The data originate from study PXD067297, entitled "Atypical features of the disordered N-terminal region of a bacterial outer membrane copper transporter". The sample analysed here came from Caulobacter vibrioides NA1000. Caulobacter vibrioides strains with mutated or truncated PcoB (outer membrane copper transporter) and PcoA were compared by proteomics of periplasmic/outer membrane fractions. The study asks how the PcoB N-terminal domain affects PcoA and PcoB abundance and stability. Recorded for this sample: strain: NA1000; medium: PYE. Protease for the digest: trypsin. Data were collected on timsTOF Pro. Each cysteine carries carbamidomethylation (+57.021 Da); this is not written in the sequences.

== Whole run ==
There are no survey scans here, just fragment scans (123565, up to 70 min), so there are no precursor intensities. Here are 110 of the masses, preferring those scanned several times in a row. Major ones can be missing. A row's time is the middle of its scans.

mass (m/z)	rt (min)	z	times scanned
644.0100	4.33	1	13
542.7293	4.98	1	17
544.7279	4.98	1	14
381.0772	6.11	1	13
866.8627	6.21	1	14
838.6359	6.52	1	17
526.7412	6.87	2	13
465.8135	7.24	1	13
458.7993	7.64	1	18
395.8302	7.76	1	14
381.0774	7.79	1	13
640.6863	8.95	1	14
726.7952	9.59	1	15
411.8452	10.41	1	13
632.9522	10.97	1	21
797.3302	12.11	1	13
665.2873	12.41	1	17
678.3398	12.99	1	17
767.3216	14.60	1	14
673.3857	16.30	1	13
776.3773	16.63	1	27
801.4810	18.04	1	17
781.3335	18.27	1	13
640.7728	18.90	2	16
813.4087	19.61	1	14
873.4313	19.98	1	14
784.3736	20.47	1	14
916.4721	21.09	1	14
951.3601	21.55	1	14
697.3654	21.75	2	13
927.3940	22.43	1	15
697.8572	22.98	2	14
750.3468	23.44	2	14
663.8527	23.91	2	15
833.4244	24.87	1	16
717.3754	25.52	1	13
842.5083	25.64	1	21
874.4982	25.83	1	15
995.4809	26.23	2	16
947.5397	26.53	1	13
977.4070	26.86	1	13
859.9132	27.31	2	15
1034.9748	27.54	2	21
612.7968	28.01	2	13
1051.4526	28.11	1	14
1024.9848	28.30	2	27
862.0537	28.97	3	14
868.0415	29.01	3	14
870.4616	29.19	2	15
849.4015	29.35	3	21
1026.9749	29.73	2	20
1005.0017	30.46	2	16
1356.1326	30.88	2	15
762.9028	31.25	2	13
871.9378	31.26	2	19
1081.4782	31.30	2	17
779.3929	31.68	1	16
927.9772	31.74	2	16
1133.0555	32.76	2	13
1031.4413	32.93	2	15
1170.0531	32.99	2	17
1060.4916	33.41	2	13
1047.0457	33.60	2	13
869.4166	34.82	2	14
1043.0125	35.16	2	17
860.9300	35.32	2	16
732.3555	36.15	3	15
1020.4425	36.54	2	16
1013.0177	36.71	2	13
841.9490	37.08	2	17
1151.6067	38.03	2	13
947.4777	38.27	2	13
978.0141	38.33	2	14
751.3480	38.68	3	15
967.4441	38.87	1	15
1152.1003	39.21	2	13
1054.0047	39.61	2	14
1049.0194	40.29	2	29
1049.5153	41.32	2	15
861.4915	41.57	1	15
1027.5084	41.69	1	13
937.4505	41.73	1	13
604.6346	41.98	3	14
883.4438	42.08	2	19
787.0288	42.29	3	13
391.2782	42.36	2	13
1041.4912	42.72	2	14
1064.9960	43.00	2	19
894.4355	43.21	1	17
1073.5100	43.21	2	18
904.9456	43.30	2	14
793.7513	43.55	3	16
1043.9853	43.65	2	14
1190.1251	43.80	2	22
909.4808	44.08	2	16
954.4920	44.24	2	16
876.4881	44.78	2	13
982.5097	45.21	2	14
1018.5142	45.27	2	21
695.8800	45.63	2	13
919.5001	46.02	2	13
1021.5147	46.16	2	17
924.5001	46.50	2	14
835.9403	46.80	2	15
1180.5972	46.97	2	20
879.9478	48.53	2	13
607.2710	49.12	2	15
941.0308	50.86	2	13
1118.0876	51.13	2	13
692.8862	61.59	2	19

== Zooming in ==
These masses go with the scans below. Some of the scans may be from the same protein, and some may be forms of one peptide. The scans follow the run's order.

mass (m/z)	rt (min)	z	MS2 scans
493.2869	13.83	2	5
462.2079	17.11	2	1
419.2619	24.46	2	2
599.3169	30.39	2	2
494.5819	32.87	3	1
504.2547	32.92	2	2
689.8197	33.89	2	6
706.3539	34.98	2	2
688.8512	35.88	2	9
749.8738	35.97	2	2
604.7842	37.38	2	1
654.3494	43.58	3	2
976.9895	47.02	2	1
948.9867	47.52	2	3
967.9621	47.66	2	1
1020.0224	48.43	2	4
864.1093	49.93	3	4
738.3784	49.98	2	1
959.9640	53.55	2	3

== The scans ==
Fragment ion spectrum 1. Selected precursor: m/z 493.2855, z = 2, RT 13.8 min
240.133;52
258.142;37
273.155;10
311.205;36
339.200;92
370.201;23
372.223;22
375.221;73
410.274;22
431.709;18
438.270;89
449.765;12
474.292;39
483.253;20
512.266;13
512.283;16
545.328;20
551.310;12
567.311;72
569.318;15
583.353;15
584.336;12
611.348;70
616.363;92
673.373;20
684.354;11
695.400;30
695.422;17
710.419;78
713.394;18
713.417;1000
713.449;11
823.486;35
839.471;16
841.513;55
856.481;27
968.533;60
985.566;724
Assigned peaks: 240.133: internal PAA, 258.142: y2-H2O+, 273.155: b3+, 339.200: internal PAAV, 370.201: b4+, 375.221: y3+, 438.270: internal PAAVV, 449.765: y9++, 474.292: y4+, 512.283: b6+, 545.328: y5+, 567.311: internal PAAVVE, 583.353: a7+, 611.348: b7+, 616.363: y6+, 695.400: y7-H2O+, 710.419: b8+, 713.417: y7+, 839.471: b9+, 841.513: y8+, 985.566: p+
Hits: {"SGKPAAVVEK": 0.99}
Source protein: Elongation factor Ts (tsf, B8GWS2)

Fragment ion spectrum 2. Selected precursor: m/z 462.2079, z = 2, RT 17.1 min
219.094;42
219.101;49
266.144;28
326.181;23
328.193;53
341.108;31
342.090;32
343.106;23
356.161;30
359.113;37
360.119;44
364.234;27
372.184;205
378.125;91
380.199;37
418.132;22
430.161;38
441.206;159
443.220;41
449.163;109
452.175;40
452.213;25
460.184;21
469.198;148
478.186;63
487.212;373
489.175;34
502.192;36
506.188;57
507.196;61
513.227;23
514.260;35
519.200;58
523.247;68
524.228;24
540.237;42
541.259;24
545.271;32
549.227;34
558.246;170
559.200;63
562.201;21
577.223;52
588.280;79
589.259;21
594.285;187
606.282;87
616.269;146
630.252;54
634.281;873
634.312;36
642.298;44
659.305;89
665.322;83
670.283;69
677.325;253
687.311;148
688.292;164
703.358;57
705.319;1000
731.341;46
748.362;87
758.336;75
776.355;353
Assigned peaks: 219.094: y2+, 372.184: b3+, 449.163: internal DDFA, 469.198: b4-H2O+, 487.212: b4+, 506.188: internal QDDF, 606.282: a5+, 616.269: b5-H2O+, 634.281: b5+, 677.325: a6+, 687.311: b6-H2O+, 688.292: b6-NH3+, 705.319: b6+, 748.362: a7+, 758.336: b7-H2O+, 776.355: b7+
Hits: {"KQDDFAAE": 0.95}
Source protein: Elongation factor Ts (tsf, B8GWS2)

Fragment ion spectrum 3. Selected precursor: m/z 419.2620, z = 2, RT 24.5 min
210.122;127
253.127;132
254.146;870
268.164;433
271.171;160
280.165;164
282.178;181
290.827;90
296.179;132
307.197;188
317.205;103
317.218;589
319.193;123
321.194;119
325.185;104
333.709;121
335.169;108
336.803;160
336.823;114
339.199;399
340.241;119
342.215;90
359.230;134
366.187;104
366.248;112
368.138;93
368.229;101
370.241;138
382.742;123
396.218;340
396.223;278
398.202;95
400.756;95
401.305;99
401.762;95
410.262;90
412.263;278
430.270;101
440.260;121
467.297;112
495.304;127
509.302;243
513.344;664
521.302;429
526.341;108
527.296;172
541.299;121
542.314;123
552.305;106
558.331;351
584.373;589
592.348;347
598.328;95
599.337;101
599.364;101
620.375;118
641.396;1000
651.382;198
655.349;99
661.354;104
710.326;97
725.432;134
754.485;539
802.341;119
Assigned peaks: 254.146: b3+, 268.164: internal APV, 317.218: y3+, 325.185: b4+, 339.199: internal LGAP, 410.262: p-H2O++, 513.344: y5+, 521.302: b6+, 584.373: y6+, 592.348: b7+, 641.396: y7+, 754.485: y8+
Hits: {"T(-h2o)LGAPVAVK": 0.90}
Source protein: Elongation factor Ts (tsf, B8GWS2)

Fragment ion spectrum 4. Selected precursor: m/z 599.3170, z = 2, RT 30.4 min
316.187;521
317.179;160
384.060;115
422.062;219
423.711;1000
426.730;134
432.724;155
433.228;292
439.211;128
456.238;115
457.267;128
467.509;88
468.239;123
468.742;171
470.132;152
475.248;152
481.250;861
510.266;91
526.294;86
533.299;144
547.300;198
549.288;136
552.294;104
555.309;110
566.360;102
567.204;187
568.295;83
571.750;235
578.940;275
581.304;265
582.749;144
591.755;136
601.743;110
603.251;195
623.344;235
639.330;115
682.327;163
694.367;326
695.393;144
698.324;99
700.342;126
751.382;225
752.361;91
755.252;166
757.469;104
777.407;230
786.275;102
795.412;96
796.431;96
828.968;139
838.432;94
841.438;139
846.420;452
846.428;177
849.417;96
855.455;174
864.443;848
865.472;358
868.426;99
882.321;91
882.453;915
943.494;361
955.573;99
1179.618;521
Assigned peaks: 316.187: y3+, 432.724: b9-H2O++, 439.211: internal AMHV, 481.250: b10-H2O++, 552.294: b5+, 623.344: b6+, 694.367: b7+, 777.407: b8-H2O+, 795.412: b8+, 864.443: b9-H2O+, 882.453: b9+
Hits: {"IAMHVAATSPLS": 0.55}
Source protein: Elongation factor Ts (tsf, B8GWS2), if the peptide is right

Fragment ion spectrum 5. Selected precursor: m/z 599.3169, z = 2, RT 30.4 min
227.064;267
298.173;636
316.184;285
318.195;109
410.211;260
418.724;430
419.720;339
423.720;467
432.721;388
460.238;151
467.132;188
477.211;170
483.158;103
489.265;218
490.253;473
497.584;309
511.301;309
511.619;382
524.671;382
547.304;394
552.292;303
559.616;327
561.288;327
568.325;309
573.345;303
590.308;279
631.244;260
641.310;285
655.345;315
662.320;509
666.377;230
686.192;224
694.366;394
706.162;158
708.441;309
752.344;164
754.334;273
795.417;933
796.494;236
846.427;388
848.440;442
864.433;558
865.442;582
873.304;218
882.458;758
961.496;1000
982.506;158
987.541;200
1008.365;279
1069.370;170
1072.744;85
Assigned peaks: 298.173: y3-H2O+, 316.184: y3+, 432.721: b9-H2O++, 490.253: b10++, 552.292: b5+, 590.308: p-H2O++, 666.377: a7+, 694.366: b7+, 795.417: b8+, 864.433: b9-H2O+, 865.442: b9-H2O+ 13C, 882.458: b9+, 961.496: b10-H2O+
Hits: {"IAMHVAATSPLS": 0.80}
Source protein: Elongation factor Ts (tsf, B8GWS2), if the peptide is right

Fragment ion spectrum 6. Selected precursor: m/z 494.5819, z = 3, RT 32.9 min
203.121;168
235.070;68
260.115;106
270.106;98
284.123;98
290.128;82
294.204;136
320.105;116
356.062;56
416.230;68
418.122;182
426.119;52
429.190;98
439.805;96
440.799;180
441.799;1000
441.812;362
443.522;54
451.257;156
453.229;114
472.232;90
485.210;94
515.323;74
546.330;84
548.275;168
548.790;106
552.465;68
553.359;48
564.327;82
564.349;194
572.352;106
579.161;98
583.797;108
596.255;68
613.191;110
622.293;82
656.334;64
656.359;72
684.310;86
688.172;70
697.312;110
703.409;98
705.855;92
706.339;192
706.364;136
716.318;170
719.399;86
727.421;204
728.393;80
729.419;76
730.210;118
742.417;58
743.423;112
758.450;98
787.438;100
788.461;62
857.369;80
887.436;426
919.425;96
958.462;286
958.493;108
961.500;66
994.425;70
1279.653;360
Assigned peaks: 548.275: y8++, 564.349: y4+, 583.797: y9++, 705.855: y11++, 727.421: y5+, 887.436: y6+, 958.493: y7+, 1279.653: y10+
Hits: {"AMLAHACYIYIR": 0.99}
Source protein: NADH-quinone oxidoreductase subunit F (nuoF, A0A0H3C9B9)

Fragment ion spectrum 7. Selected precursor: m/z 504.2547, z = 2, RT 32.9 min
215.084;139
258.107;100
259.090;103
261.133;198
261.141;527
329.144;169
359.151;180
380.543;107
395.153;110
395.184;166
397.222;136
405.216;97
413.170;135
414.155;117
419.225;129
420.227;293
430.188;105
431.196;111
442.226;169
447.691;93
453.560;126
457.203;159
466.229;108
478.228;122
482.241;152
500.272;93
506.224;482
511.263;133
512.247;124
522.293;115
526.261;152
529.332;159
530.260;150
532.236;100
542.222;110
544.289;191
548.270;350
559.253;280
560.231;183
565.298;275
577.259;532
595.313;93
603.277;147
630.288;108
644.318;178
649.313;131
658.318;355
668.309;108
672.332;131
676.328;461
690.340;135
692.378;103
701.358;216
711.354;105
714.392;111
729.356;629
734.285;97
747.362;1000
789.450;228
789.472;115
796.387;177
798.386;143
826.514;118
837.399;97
Assigned peaks: 261.141: y2+, 329.144: internal EQA, 419.225: b4+, 442.226: y4-H2O+, 506.224: internal FTEQ, 530.260: b5-H2O+, 548.270: b5+, 658.318: b6-H2O+, 672.332: y6-H2O+, 676.328: b6+, 690.340: y6+, 729.356: b7-H2O+, 747.362: b7+, 837.399: y7+
Hits: {"AVFTEQALE": 0.99}
Source protein: Elongation factor Ts (tsf, B8GWS2)

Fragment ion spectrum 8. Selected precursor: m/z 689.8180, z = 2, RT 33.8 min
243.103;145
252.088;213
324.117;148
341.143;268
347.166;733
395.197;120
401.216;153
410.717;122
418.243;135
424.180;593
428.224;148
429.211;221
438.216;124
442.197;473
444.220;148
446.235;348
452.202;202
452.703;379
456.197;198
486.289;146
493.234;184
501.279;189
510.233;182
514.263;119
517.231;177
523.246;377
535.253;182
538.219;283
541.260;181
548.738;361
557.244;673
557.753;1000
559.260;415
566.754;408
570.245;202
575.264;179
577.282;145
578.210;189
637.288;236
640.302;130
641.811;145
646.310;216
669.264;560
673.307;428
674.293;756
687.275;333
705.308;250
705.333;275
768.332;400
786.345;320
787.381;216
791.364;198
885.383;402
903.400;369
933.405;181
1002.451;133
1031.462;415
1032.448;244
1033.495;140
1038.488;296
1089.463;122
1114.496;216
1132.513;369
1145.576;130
Assigned peaks: 341.143: internal PDQ, 347.166: b3+, 418.243: a4+, 428.224: b4-H2O+, 429.211: b4-NH3+, 446.235: b4+, 541.260: internal PDQTV, 559.260: b5-H2O+, 577.282: b5+, 673.307: b6-H2O+, 674.293: b6-NH3+, 885.383: b8-H2O+, 903.400: b8+, 933.405: y8+, 1031.462: b9+, 1032.448: y9+, 1114.496: b10-H2O+, 1132.513: b10+
Hits: {"QAFVMNPDQTVE": 0.99}
Source protein: Elongation factor Ts (tsf, B8GWS2)

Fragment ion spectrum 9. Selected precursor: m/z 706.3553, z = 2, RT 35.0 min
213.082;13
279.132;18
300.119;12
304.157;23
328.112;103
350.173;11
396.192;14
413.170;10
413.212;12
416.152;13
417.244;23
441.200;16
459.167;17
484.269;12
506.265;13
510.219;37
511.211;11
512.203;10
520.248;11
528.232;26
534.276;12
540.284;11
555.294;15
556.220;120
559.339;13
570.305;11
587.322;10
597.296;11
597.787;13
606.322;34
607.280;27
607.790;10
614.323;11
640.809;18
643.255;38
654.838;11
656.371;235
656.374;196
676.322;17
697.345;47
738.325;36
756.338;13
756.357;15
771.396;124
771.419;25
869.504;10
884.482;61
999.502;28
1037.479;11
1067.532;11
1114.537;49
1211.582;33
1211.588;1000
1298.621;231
Assigned peaks: 300.119: internal SPD, 304.157: y2+, 328.112: internal PDD, 417.244: y3+, 441.200: internal PDDL, 510.219: b5-H2O+, 528.232: b5+, 556.220: internal PDDLD, 597.296: y11-H2O++, 597.787: y11-NH3++, 640.809: y12-H2O++, 656.371: y6+, 697.345: p-H2O++, 738.325: b7-H2O+, 756.338: b7+, 771.396: y7+, 884.482: y8+, 999.502: y9+, 1114.537: y10+, 1211.588: y11+, 1298.621: y12+
Hits: {"LSPDDLDPAAIER": 0.99}
Source protein: Elongation factor Ts (tsf, B8GWS2)

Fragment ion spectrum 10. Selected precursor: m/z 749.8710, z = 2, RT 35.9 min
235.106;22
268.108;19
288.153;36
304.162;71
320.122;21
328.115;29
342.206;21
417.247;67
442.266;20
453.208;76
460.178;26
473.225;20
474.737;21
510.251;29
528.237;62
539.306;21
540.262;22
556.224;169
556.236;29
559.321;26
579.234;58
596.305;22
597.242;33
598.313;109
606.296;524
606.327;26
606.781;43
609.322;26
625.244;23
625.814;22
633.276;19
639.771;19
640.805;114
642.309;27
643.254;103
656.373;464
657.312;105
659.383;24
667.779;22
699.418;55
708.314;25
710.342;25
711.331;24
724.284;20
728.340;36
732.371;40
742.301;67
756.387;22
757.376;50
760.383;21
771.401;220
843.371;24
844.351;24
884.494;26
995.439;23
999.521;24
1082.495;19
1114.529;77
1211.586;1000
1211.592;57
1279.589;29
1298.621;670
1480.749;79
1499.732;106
Relative to scan 9, the neutral mass is about 87.03 Da heavier. Recurring here: scan 9's y3+, y6+, y7+, y8+, y9+, y10+, y11+ and y12+. Moved by the same mass: that scan's b7+ to 843.371 (b8+ here).
Assigned peaks: 288.153: b3+, 304.162: y2+, 328.115: internal PDD, 417.247: y3+, 556.224: internal PDDLD, 559.321: y5+, 597.242: b6-H2O+, 606.296: y11++, 640.805: y12-H2O++, 656.373: y6+, 710.342: b7-H2O+, 728.340: b7+, 771.401: y7+, 843.371: b8+, 884.494: y8+, 999.521: y9+, 1082.495: b11+, 1114.529: y10+, 1211.592: y11+, 1298.621: y12+
Hits: {"SLSPDDLDPAAIER": 0.99}
Source protein: Elongation factor Ts (tsf, B8GWS2)

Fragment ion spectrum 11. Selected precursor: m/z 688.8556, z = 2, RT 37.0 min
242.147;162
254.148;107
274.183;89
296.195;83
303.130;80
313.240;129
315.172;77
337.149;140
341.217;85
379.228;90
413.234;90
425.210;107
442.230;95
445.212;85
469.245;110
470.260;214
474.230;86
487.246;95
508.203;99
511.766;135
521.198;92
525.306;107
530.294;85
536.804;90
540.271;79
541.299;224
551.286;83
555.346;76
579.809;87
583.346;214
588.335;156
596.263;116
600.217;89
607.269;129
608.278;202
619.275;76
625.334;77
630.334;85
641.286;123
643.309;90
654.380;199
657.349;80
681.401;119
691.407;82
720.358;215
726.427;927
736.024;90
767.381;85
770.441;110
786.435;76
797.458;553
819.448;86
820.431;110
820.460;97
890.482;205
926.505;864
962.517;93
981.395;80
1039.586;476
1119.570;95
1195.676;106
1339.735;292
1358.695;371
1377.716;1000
Assigned peaks: 315.172: b4+, 469.245: b6-H2O+, 487.246: b6+, 508.203: y4+, 540.271: b7-H2O+, 551.286: y11-H2O++, 607.269: y5+, 657.349: b8+, 720.358: y6+, 770.441: b9+, 890.482: y8+, 1119.570: y11+
Hits: {"SGLGTAAVIVMDKD": 0.70}
Source protein: NADH-quinone oxidoreductase subunit F (nuoF, A0A0H3C9B9), if the peptide is right

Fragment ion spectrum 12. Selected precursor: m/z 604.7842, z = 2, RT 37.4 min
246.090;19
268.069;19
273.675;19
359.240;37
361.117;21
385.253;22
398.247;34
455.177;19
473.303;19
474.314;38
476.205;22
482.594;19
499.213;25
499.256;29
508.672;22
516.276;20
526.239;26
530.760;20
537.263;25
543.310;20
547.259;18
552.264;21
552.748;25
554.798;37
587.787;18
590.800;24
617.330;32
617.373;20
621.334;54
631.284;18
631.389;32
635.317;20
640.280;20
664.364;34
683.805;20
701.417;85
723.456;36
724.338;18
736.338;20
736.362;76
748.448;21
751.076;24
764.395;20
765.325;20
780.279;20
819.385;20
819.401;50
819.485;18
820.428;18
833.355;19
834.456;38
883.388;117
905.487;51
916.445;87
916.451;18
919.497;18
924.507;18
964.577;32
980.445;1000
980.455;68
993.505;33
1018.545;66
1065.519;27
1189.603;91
Assigned peaks: 359.240: y3+, 621.334: y5+, 736.362: y6+, 819.401: y7-CH4SO+, 916.451: y8-CH4SO+, 980.455: y8+
Hits: {"DLPM(ox)DFDALR": 0.85}
Source protein: NADH-quinone oxidoreductase subunit F (nuoF, A0A0H3C9B9)

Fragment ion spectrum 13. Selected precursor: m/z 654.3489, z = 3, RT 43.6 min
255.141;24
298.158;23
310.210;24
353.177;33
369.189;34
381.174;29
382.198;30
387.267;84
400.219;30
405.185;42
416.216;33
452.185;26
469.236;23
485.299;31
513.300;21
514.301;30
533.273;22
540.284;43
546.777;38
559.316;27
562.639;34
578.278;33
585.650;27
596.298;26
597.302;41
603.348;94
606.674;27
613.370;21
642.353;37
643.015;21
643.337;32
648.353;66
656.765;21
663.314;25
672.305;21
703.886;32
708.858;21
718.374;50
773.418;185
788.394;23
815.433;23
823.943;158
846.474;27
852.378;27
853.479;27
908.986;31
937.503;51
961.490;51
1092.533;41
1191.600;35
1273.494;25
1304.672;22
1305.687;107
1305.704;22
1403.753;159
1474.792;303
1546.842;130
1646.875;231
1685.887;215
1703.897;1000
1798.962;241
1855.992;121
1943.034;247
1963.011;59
Assigned peaks: 387.267: y3+, 416.216: b5+, 469.236: b6-H2O+, 540.284: b7-H2O+, 546.777: y9++, 596.298: y10++, 603.348: y5+, 648.353: p-H2O+++, 718.374: y6+, 773.418: y14++, 815.433: y15-NH3++, 823.943: y15++, 846.474: y7+, 908.986: y17++, 937.503: y18++, 961.490: y8+, 1092.533: y9+, 1191.600: y10+, 1304.672: y11+, 1403.753: y12+, 1474.792: y13+, 1646.875: y15+, 1685.887: y16-H2O+, 1703.897: y16+, 1798.962: y17-H2O+, 1855.992: y18-H2O+
Hits: {"SGLGTAAVIVMDKDTDLVR": 0.99}
Source protein: NADH-quinone oxidoreductase subunit F (nuoF, A0A0H3C9B9)

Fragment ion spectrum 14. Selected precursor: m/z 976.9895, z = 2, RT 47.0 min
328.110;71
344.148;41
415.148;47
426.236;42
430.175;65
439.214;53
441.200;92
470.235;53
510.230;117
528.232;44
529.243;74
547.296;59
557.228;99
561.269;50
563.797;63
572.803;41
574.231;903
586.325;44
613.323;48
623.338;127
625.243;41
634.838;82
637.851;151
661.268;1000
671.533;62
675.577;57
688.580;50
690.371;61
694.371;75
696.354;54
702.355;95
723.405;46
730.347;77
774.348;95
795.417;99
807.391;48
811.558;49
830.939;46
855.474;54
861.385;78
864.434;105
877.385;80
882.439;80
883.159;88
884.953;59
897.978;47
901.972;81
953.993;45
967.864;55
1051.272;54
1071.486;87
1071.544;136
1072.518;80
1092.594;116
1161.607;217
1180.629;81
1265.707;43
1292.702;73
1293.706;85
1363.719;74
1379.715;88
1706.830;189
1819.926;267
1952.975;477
Assigned peaks: 344.148: y3-H2O+, 415.148: internal SPDD, 439.214: internal AMHV, 441.200: internal PDDL, 574.231: y5+, 623.338: b6+, 637.851: b13-H2O++, 661.268: y6+, 690.371: b14++, 694.371: b7+, 774.348: y7+, 795.417: b8+, 861.385: y8+, 864.434: b9-H2O+, 882.439: b9+, 1092.594: b11+, 1161.607: b12-H2O+, 1292.702: b13+, 1293.706: b13+ 13C, 1379.715: b14+, 1706.830: b17+, 1819.926: b18+
Hits: {"IAMHVAATSPLSLSPDDLD": 0.99}
Source protein: Elongation factor Ts (tsf, B8GWS2)

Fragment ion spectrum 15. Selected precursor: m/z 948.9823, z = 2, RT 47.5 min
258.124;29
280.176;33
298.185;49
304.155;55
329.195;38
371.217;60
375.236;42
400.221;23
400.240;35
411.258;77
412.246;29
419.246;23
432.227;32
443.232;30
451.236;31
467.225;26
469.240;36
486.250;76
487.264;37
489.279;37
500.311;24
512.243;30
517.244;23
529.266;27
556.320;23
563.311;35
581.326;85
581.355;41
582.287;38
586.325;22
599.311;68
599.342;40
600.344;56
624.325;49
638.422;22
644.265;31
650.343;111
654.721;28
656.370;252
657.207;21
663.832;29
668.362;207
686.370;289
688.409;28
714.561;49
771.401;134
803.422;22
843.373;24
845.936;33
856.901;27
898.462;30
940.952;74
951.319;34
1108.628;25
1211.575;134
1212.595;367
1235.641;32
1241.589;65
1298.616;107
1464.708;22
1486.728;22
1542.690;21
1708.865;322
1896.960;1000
Compared with scan 10, this peptide measures about 398.22 Da heavier. Recurring here: that scan's y6+, y7+, y11+ and y12+. Moved by the same mass: that scan's b3+ to 686.370 (b7+ here), b8+ to 1241.589 (b12+ here).
Assigned peaks: 400.221: y3-NH3+, 411.258: internal PLSL, 486.250: b5+, 581.326: b6-H2O+, 599.342: b6+, 656.370: y6+, 668.362: b7-H2O+, 686.370: b7+, 771.401: y7+, 845.936: y16-H2O++, 898.462: b9+, 1211.575: y11+, 1241.589: b12+, 1298.616: y12+, 1708.865: y16+, 1896.960: p+
Hits: {"TSPLSLSPDDLDPAAIER": 0.90}
Source protein: Elongation factor Ts (tsf, B8GWS2)

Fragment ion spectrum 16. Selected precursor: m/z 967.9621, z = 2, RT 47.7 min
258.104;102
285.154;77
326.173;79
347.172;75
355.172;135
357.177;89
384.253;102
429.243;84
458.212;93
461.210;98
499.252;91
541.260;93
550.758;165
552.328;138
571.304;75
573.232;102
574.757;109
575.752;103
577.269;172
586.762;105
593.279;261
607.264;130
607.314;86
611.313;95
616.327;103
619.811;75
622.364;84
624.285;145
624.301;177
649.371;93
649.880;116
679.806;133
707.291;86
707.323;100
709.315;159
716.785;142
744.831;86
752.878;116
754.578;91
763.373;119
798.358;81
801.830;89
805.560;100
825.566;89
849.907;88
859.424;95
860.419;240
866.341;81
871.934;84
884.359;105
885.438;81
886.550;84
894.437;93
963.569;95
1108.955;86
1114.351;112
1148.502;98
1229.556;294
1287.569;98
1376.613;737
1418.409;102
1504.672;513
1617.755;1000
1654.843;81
Assigned peaks: 347.172: b3+, 357.177: internal VEQ, 541.260: internal PDQTV, 593.279: b5+, 707.323: b6+, 1148.502: b10+, 1229.556: b11-H2O+, 1376.613: b12+, 1504.672: b13+, 1617.755: b14+
Hits: {"QAFVM(ox)NPDQTVEQLVAE": 0.35}
Source protein: Elongation factor Ts (tsf, B8GWS2), if the peptide is right

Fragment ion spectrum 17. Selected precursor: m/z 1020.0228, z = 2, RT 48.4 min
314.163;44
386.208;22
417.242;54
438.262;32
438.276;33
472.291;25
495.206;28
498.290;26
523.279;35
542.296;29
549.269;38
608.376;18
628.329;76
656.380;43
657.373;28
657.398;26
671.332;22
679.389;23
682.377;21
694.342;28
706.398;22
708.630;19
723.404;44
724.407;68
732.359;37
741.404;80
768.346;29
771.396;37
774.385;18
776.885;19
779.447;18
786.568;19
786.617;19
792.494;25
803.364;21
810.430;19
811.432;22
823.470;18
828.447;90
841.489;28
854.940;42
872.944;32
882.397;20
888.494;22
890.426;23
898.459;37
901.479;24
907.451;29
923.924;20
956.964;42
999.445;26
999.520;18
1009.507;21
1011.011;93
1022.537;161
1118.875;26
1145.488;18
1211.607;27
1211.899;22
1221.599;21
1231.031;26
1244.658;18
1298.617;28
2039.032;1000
Compared with scan 15, the neutral mass is about 142.08 Da heavier. Shared peaks include that scan's y6+, y7+ and y12+. Moved by the same mass: scan 15's b5+ to 628.329 (b7+ here), b7+ to 828.447 (b9+ here).
Assigned peaks: 417.242: y3+, 498.290: internal PLSLS, 523.279: b6-H2O+, 542.296: y5-NH3+, 549.269: y10-NH3++, 628.329: b7+, 656.380: y6+, 723.404: b8-H2O+, 741.404: b8+, 771.396: y7+, 810.430: b9-H2O+, 828.447: b9+, 854.940: y16++, 898.459: y17++, 999.520: y9+, 1011.011: p-H2O++, 1211.607: y11+, 1298.617: y12+, 2039.032: p+
Hits: {"AATSPLSLSPDDLDPAAIER": 0.90}
Source protein: Elongation factor Ts (tsf, B8GWS2)

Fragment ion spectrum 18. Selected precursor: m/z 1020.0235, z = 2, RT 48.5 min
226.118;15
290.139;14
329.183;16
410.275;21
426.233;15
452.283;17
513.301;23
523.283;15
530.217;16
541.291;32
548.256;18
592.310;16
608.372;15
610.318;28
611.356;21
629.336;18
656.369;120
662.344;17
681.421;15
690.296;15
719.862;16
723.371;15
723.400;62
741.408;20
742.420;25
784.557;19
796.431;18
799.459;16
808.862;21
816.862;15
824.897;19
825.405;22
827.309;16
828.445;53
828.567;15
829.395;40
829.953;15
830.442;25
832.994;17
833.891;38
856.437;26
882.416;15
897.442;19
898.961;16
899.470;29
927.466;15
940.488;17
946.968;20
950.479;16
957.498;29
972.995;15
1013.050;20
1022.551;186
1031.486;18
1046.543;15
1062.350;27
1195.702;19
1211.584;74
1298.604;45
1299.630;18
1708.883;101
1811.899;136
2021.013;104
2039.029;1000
The same precursor as scan 17 and at about the same time. Shared peaks include scan 17's b8+, b9+, y6+, y11+ and y12+.
Assigned peaks: 226.118: b3-H2O+, 513.301: a6+, 523.283: b6-H2O+, 541.291: b6+, 610.318: b7-H2O+, 656.369: y6+, 723.400: b8-H2O+, 741.408: b8+, 828.445: b9+, 1211.584: y11+, 1298.604: y12+, 1708.883: y16+, 2039.029: p+
Hits: {"AATSPLSLSPDDLDPAAIER": 0.85}
Source protein: Elongation factor Ts (tsf, B8GWS2)

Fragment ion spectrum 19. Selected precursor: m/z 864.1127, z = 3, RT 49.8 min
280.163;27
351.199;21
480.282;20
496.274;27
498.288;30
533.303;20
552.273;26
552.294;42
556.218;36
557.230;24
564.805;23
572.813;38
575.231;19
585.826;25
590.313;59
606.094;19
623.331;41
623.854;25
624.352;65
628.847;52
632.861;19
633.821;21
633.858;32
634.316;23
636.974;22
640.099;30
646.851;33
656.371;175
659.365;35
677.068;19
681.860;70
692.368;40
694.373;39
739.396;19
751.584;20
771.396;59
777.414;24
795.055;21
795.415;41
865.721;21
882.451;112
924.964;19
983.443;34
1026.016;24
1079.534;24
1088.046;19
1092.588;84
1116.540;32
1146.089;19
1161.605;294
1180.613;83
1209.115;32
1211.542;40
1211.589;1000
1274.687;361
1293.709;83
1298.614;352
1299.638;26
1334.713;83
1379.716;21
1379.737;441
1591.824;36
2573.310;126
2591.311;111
Against scan 18, this peptide measures about 551.28 Da heavier. Shared peaks include that scan's y6+, y11+ and y12+. Moved by the same mass: scan 18's b6+ to 1092.588 (b11+ here), b9+ to 1379.737 (b14+ here).
Assigned peaks: 280.163: y5++, 552.294: b5+, 590.313: b12++, 623.331: b6+, 646.851: b13++, 656.371: y6+, 694.373: b7+, 771.396: y7+, 777.414: b8-H2O+, 795.415: b8+, 882.451: b9+, 1092.588: b11+, 1161.605: b12-H2O+, 1211.589: y11+, 1274.687: b13-H2O+, 1298.614: y12+, 1379.737: b14+, 1591.824: b16+
Hits: {"IAMHVAATSPLSLSPDDLDPAAIER": 0.99}
Source protein: Elongation factor Ts (tsf, B8GWS2)

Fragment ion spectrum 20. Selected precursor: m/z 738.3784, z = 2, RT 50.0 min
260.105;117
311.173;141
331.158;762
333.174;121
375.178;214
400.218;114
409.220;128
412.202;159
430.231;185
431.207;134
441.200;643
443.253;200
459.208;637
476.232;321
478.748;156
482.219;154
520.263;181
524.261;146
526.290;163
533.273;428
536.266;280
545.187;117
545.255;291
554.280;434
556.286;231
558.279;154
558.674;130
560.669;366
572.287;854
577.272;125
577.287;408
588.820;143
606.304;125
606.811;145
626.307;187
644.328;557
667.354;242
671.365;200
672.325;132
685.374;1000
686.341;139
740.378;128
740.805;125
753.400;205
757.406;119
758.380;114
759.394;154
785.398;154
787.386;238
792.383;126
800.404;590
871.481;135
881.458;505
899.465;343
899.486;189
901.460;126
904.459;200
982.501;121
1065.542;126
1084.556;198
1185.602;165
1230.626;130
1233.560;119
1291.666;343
Assigned peaks: 331.158: internal TTQ, 430.231: internal VTTQ, 441.200: b4-H2O+, 459.208: b4+, 476.232: y4+, 554.280: b5-H2O+, 572.287: b5+, 577.287: y5+, 667.354: b6-H2O+, 685.374: b6+, 800.404: b7+, 881.458: b8-H2O+, 899.465: b8+, 904.459: y8+, 982.501: b9-H2O+
Hits: {"EIDTLLDVTTQVE": 0.99}
Source protein: NADH-quinone oxidoreductase subunit F (nuoF, A0A0H3C9B9)

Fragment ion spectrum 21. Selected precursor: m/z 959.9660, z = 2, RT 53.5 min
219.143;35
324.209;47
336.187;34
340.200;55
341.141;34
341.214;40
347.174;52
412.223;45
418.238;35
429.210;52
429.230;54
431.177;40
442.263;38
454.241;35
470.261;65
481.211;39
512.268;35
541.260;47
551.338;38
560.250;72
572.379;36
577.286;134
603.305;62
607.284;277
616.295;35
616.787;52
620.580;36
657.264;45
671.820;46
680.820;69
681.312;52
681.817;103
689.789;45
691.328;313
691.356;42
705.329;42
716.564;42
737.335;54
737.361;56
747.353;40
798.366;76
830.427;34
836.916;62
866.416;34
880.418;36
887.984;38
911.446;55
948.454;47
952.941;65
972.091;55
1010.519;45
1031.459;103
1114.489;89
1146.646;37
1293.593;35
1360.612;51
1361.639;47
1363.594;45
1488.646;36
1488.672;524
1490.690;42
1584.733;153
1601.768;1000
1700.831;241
Against scan 8, this peptide measures about 540.30 Da heavier. Recurring here: that scan's b3+, b5+ and b9+.
Assigned peaks: 347.174: b3+, 429.210: b4-NH3+, 470.261: internal VEQL, 541.260: internal PDQTV, 560.250: b5-NH3+, 577.286: b5+, 691.328: b6+, 1031.459: b9+, 1114.489: b10-H2O+, 1360.612: b12+, 1488.672: b13+, 1584.733: b14-NH3+, 1601.768: b14+, 1700.831: b15+
Hits: {"QAFVMNPDQTVEQLVAE": 0.98}
Source protein: Elongation factor Ts (tsf, B8GWS2)

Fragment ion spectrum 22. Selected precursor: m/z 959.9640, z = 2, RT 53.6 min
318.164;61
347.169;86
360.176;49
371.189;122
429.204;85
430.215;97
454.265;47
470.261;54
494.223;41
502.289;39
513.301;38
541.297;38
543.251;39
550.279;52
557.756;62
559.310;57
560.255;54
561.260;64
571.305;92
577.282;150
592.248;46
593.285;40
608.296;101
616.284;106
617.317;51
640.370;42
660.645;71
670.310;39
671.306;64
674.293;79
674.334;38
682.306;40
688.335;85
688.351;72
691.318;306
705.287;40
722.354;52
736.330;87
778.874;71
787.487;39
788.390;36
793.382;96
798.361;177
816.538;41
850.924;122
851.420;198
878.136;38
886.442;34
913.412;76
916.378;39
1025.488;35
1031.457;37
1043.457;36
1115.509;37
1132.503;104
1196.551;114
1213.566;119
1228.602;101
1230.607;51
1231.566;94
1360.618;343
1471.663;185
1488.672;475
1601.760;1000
The same precursor as scan 21 and at about the same time. The peaks in common include scan 21's b3+, b5+, b6+, b9+, b12+, b13+ and b14+.
Assigned peaks: 318.164: y3+, 347.169: b3+, 371.189: internal EQL, 470.261: internal VEQL, 541.297: y5-H2O+, 559.310: y5+, 560.255: b5-NH3+, 577.282: b5+, 674.293: b6-NH3+, 688.351: y6+, 691.318: b6+, 1031.457: b9+, 1132.503: b10+, 1213.566: b11-H2O+, 1228.602: y11+, 1231.566: b11+, 1360.618: b12+, 1471.663: b13-NH3+, 1488.672: b13+, 1601.760: b14+
Hits: {"QAFVMNPDQTVEQLVAE": 0.99}
Source protein: Elongation factor Ts (tsf, B8GWS2)

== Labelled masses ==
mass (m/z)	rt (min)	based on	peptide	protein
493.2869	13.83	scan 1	SGKPAAVVEK	tsf
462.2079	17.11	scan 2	KQDDFAAE	tsf
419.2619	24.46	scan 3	T(-h2o)LGAPVAVK	tsf
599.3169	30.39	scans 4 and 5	IAMHVAATSPLS (uncertain)	tsf, if the peptide is right
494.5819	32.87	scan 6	AMLAHACYIYIR	nuoF
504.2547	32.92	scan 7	AVFTEQALE	tsf
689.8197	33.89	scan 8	QAFVMNPDQTVE	tsf
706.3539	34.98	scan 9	LSPDDLDPAAIER	tsf
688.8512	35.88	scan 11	SGLGTAAVIVMDKD (uncertain)	nuoF, if the peptide is right
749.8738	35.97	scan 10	SLSPDDLDPAAIER	tsf
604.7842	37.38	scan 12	DLPM(ox)DFDALR	nuoF
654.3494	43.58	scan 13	SGLGTAAVIVMDKDTDLVR	nuoF
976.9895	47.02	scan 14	IAMHVAATSPLSLSPDDLD	tsf
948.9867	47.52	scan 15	TSPLSLSPDDLDPAAIER	tsf
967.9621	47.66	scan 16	QAFVM(ox)NPDQTVEQLVAE (only a guess)	tsf, if the peptide is right
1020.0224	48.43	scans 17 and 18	AATSPLSLSPDDLDPAAIER	tsf
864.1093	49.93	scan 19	IAMHVAATSPLSLSPDDLDPAAIER	tsf
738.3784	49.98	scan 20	EIDTLLDVTTQVE	nuoF
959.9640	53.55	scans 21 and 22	QAFVMNPDQTVEQLVAE	tsf

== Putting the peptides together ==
- Scans 1, 2, 3, 7, 8, 9, 10, 14, 15, 17, 18, 19, 21 and 22: 12 peptides of Elongation factor Ts (tsf, B8GWS2). These scans cover residues 192-216, 219-237, 255-271, 275-283 and 297-304 of its 312 residues. Scans 4, 5 and 16 may belong here too.
- Scans 6, 12, 13 and 20: 4 peptides of NADH-quinone oxidoreductase subunit F (nuoF, A0A0H3C9B9). These scans cover residues 119-130, 304-313, 317-335 and 378-390 of its 439 residues. Scan 11 may belong here too.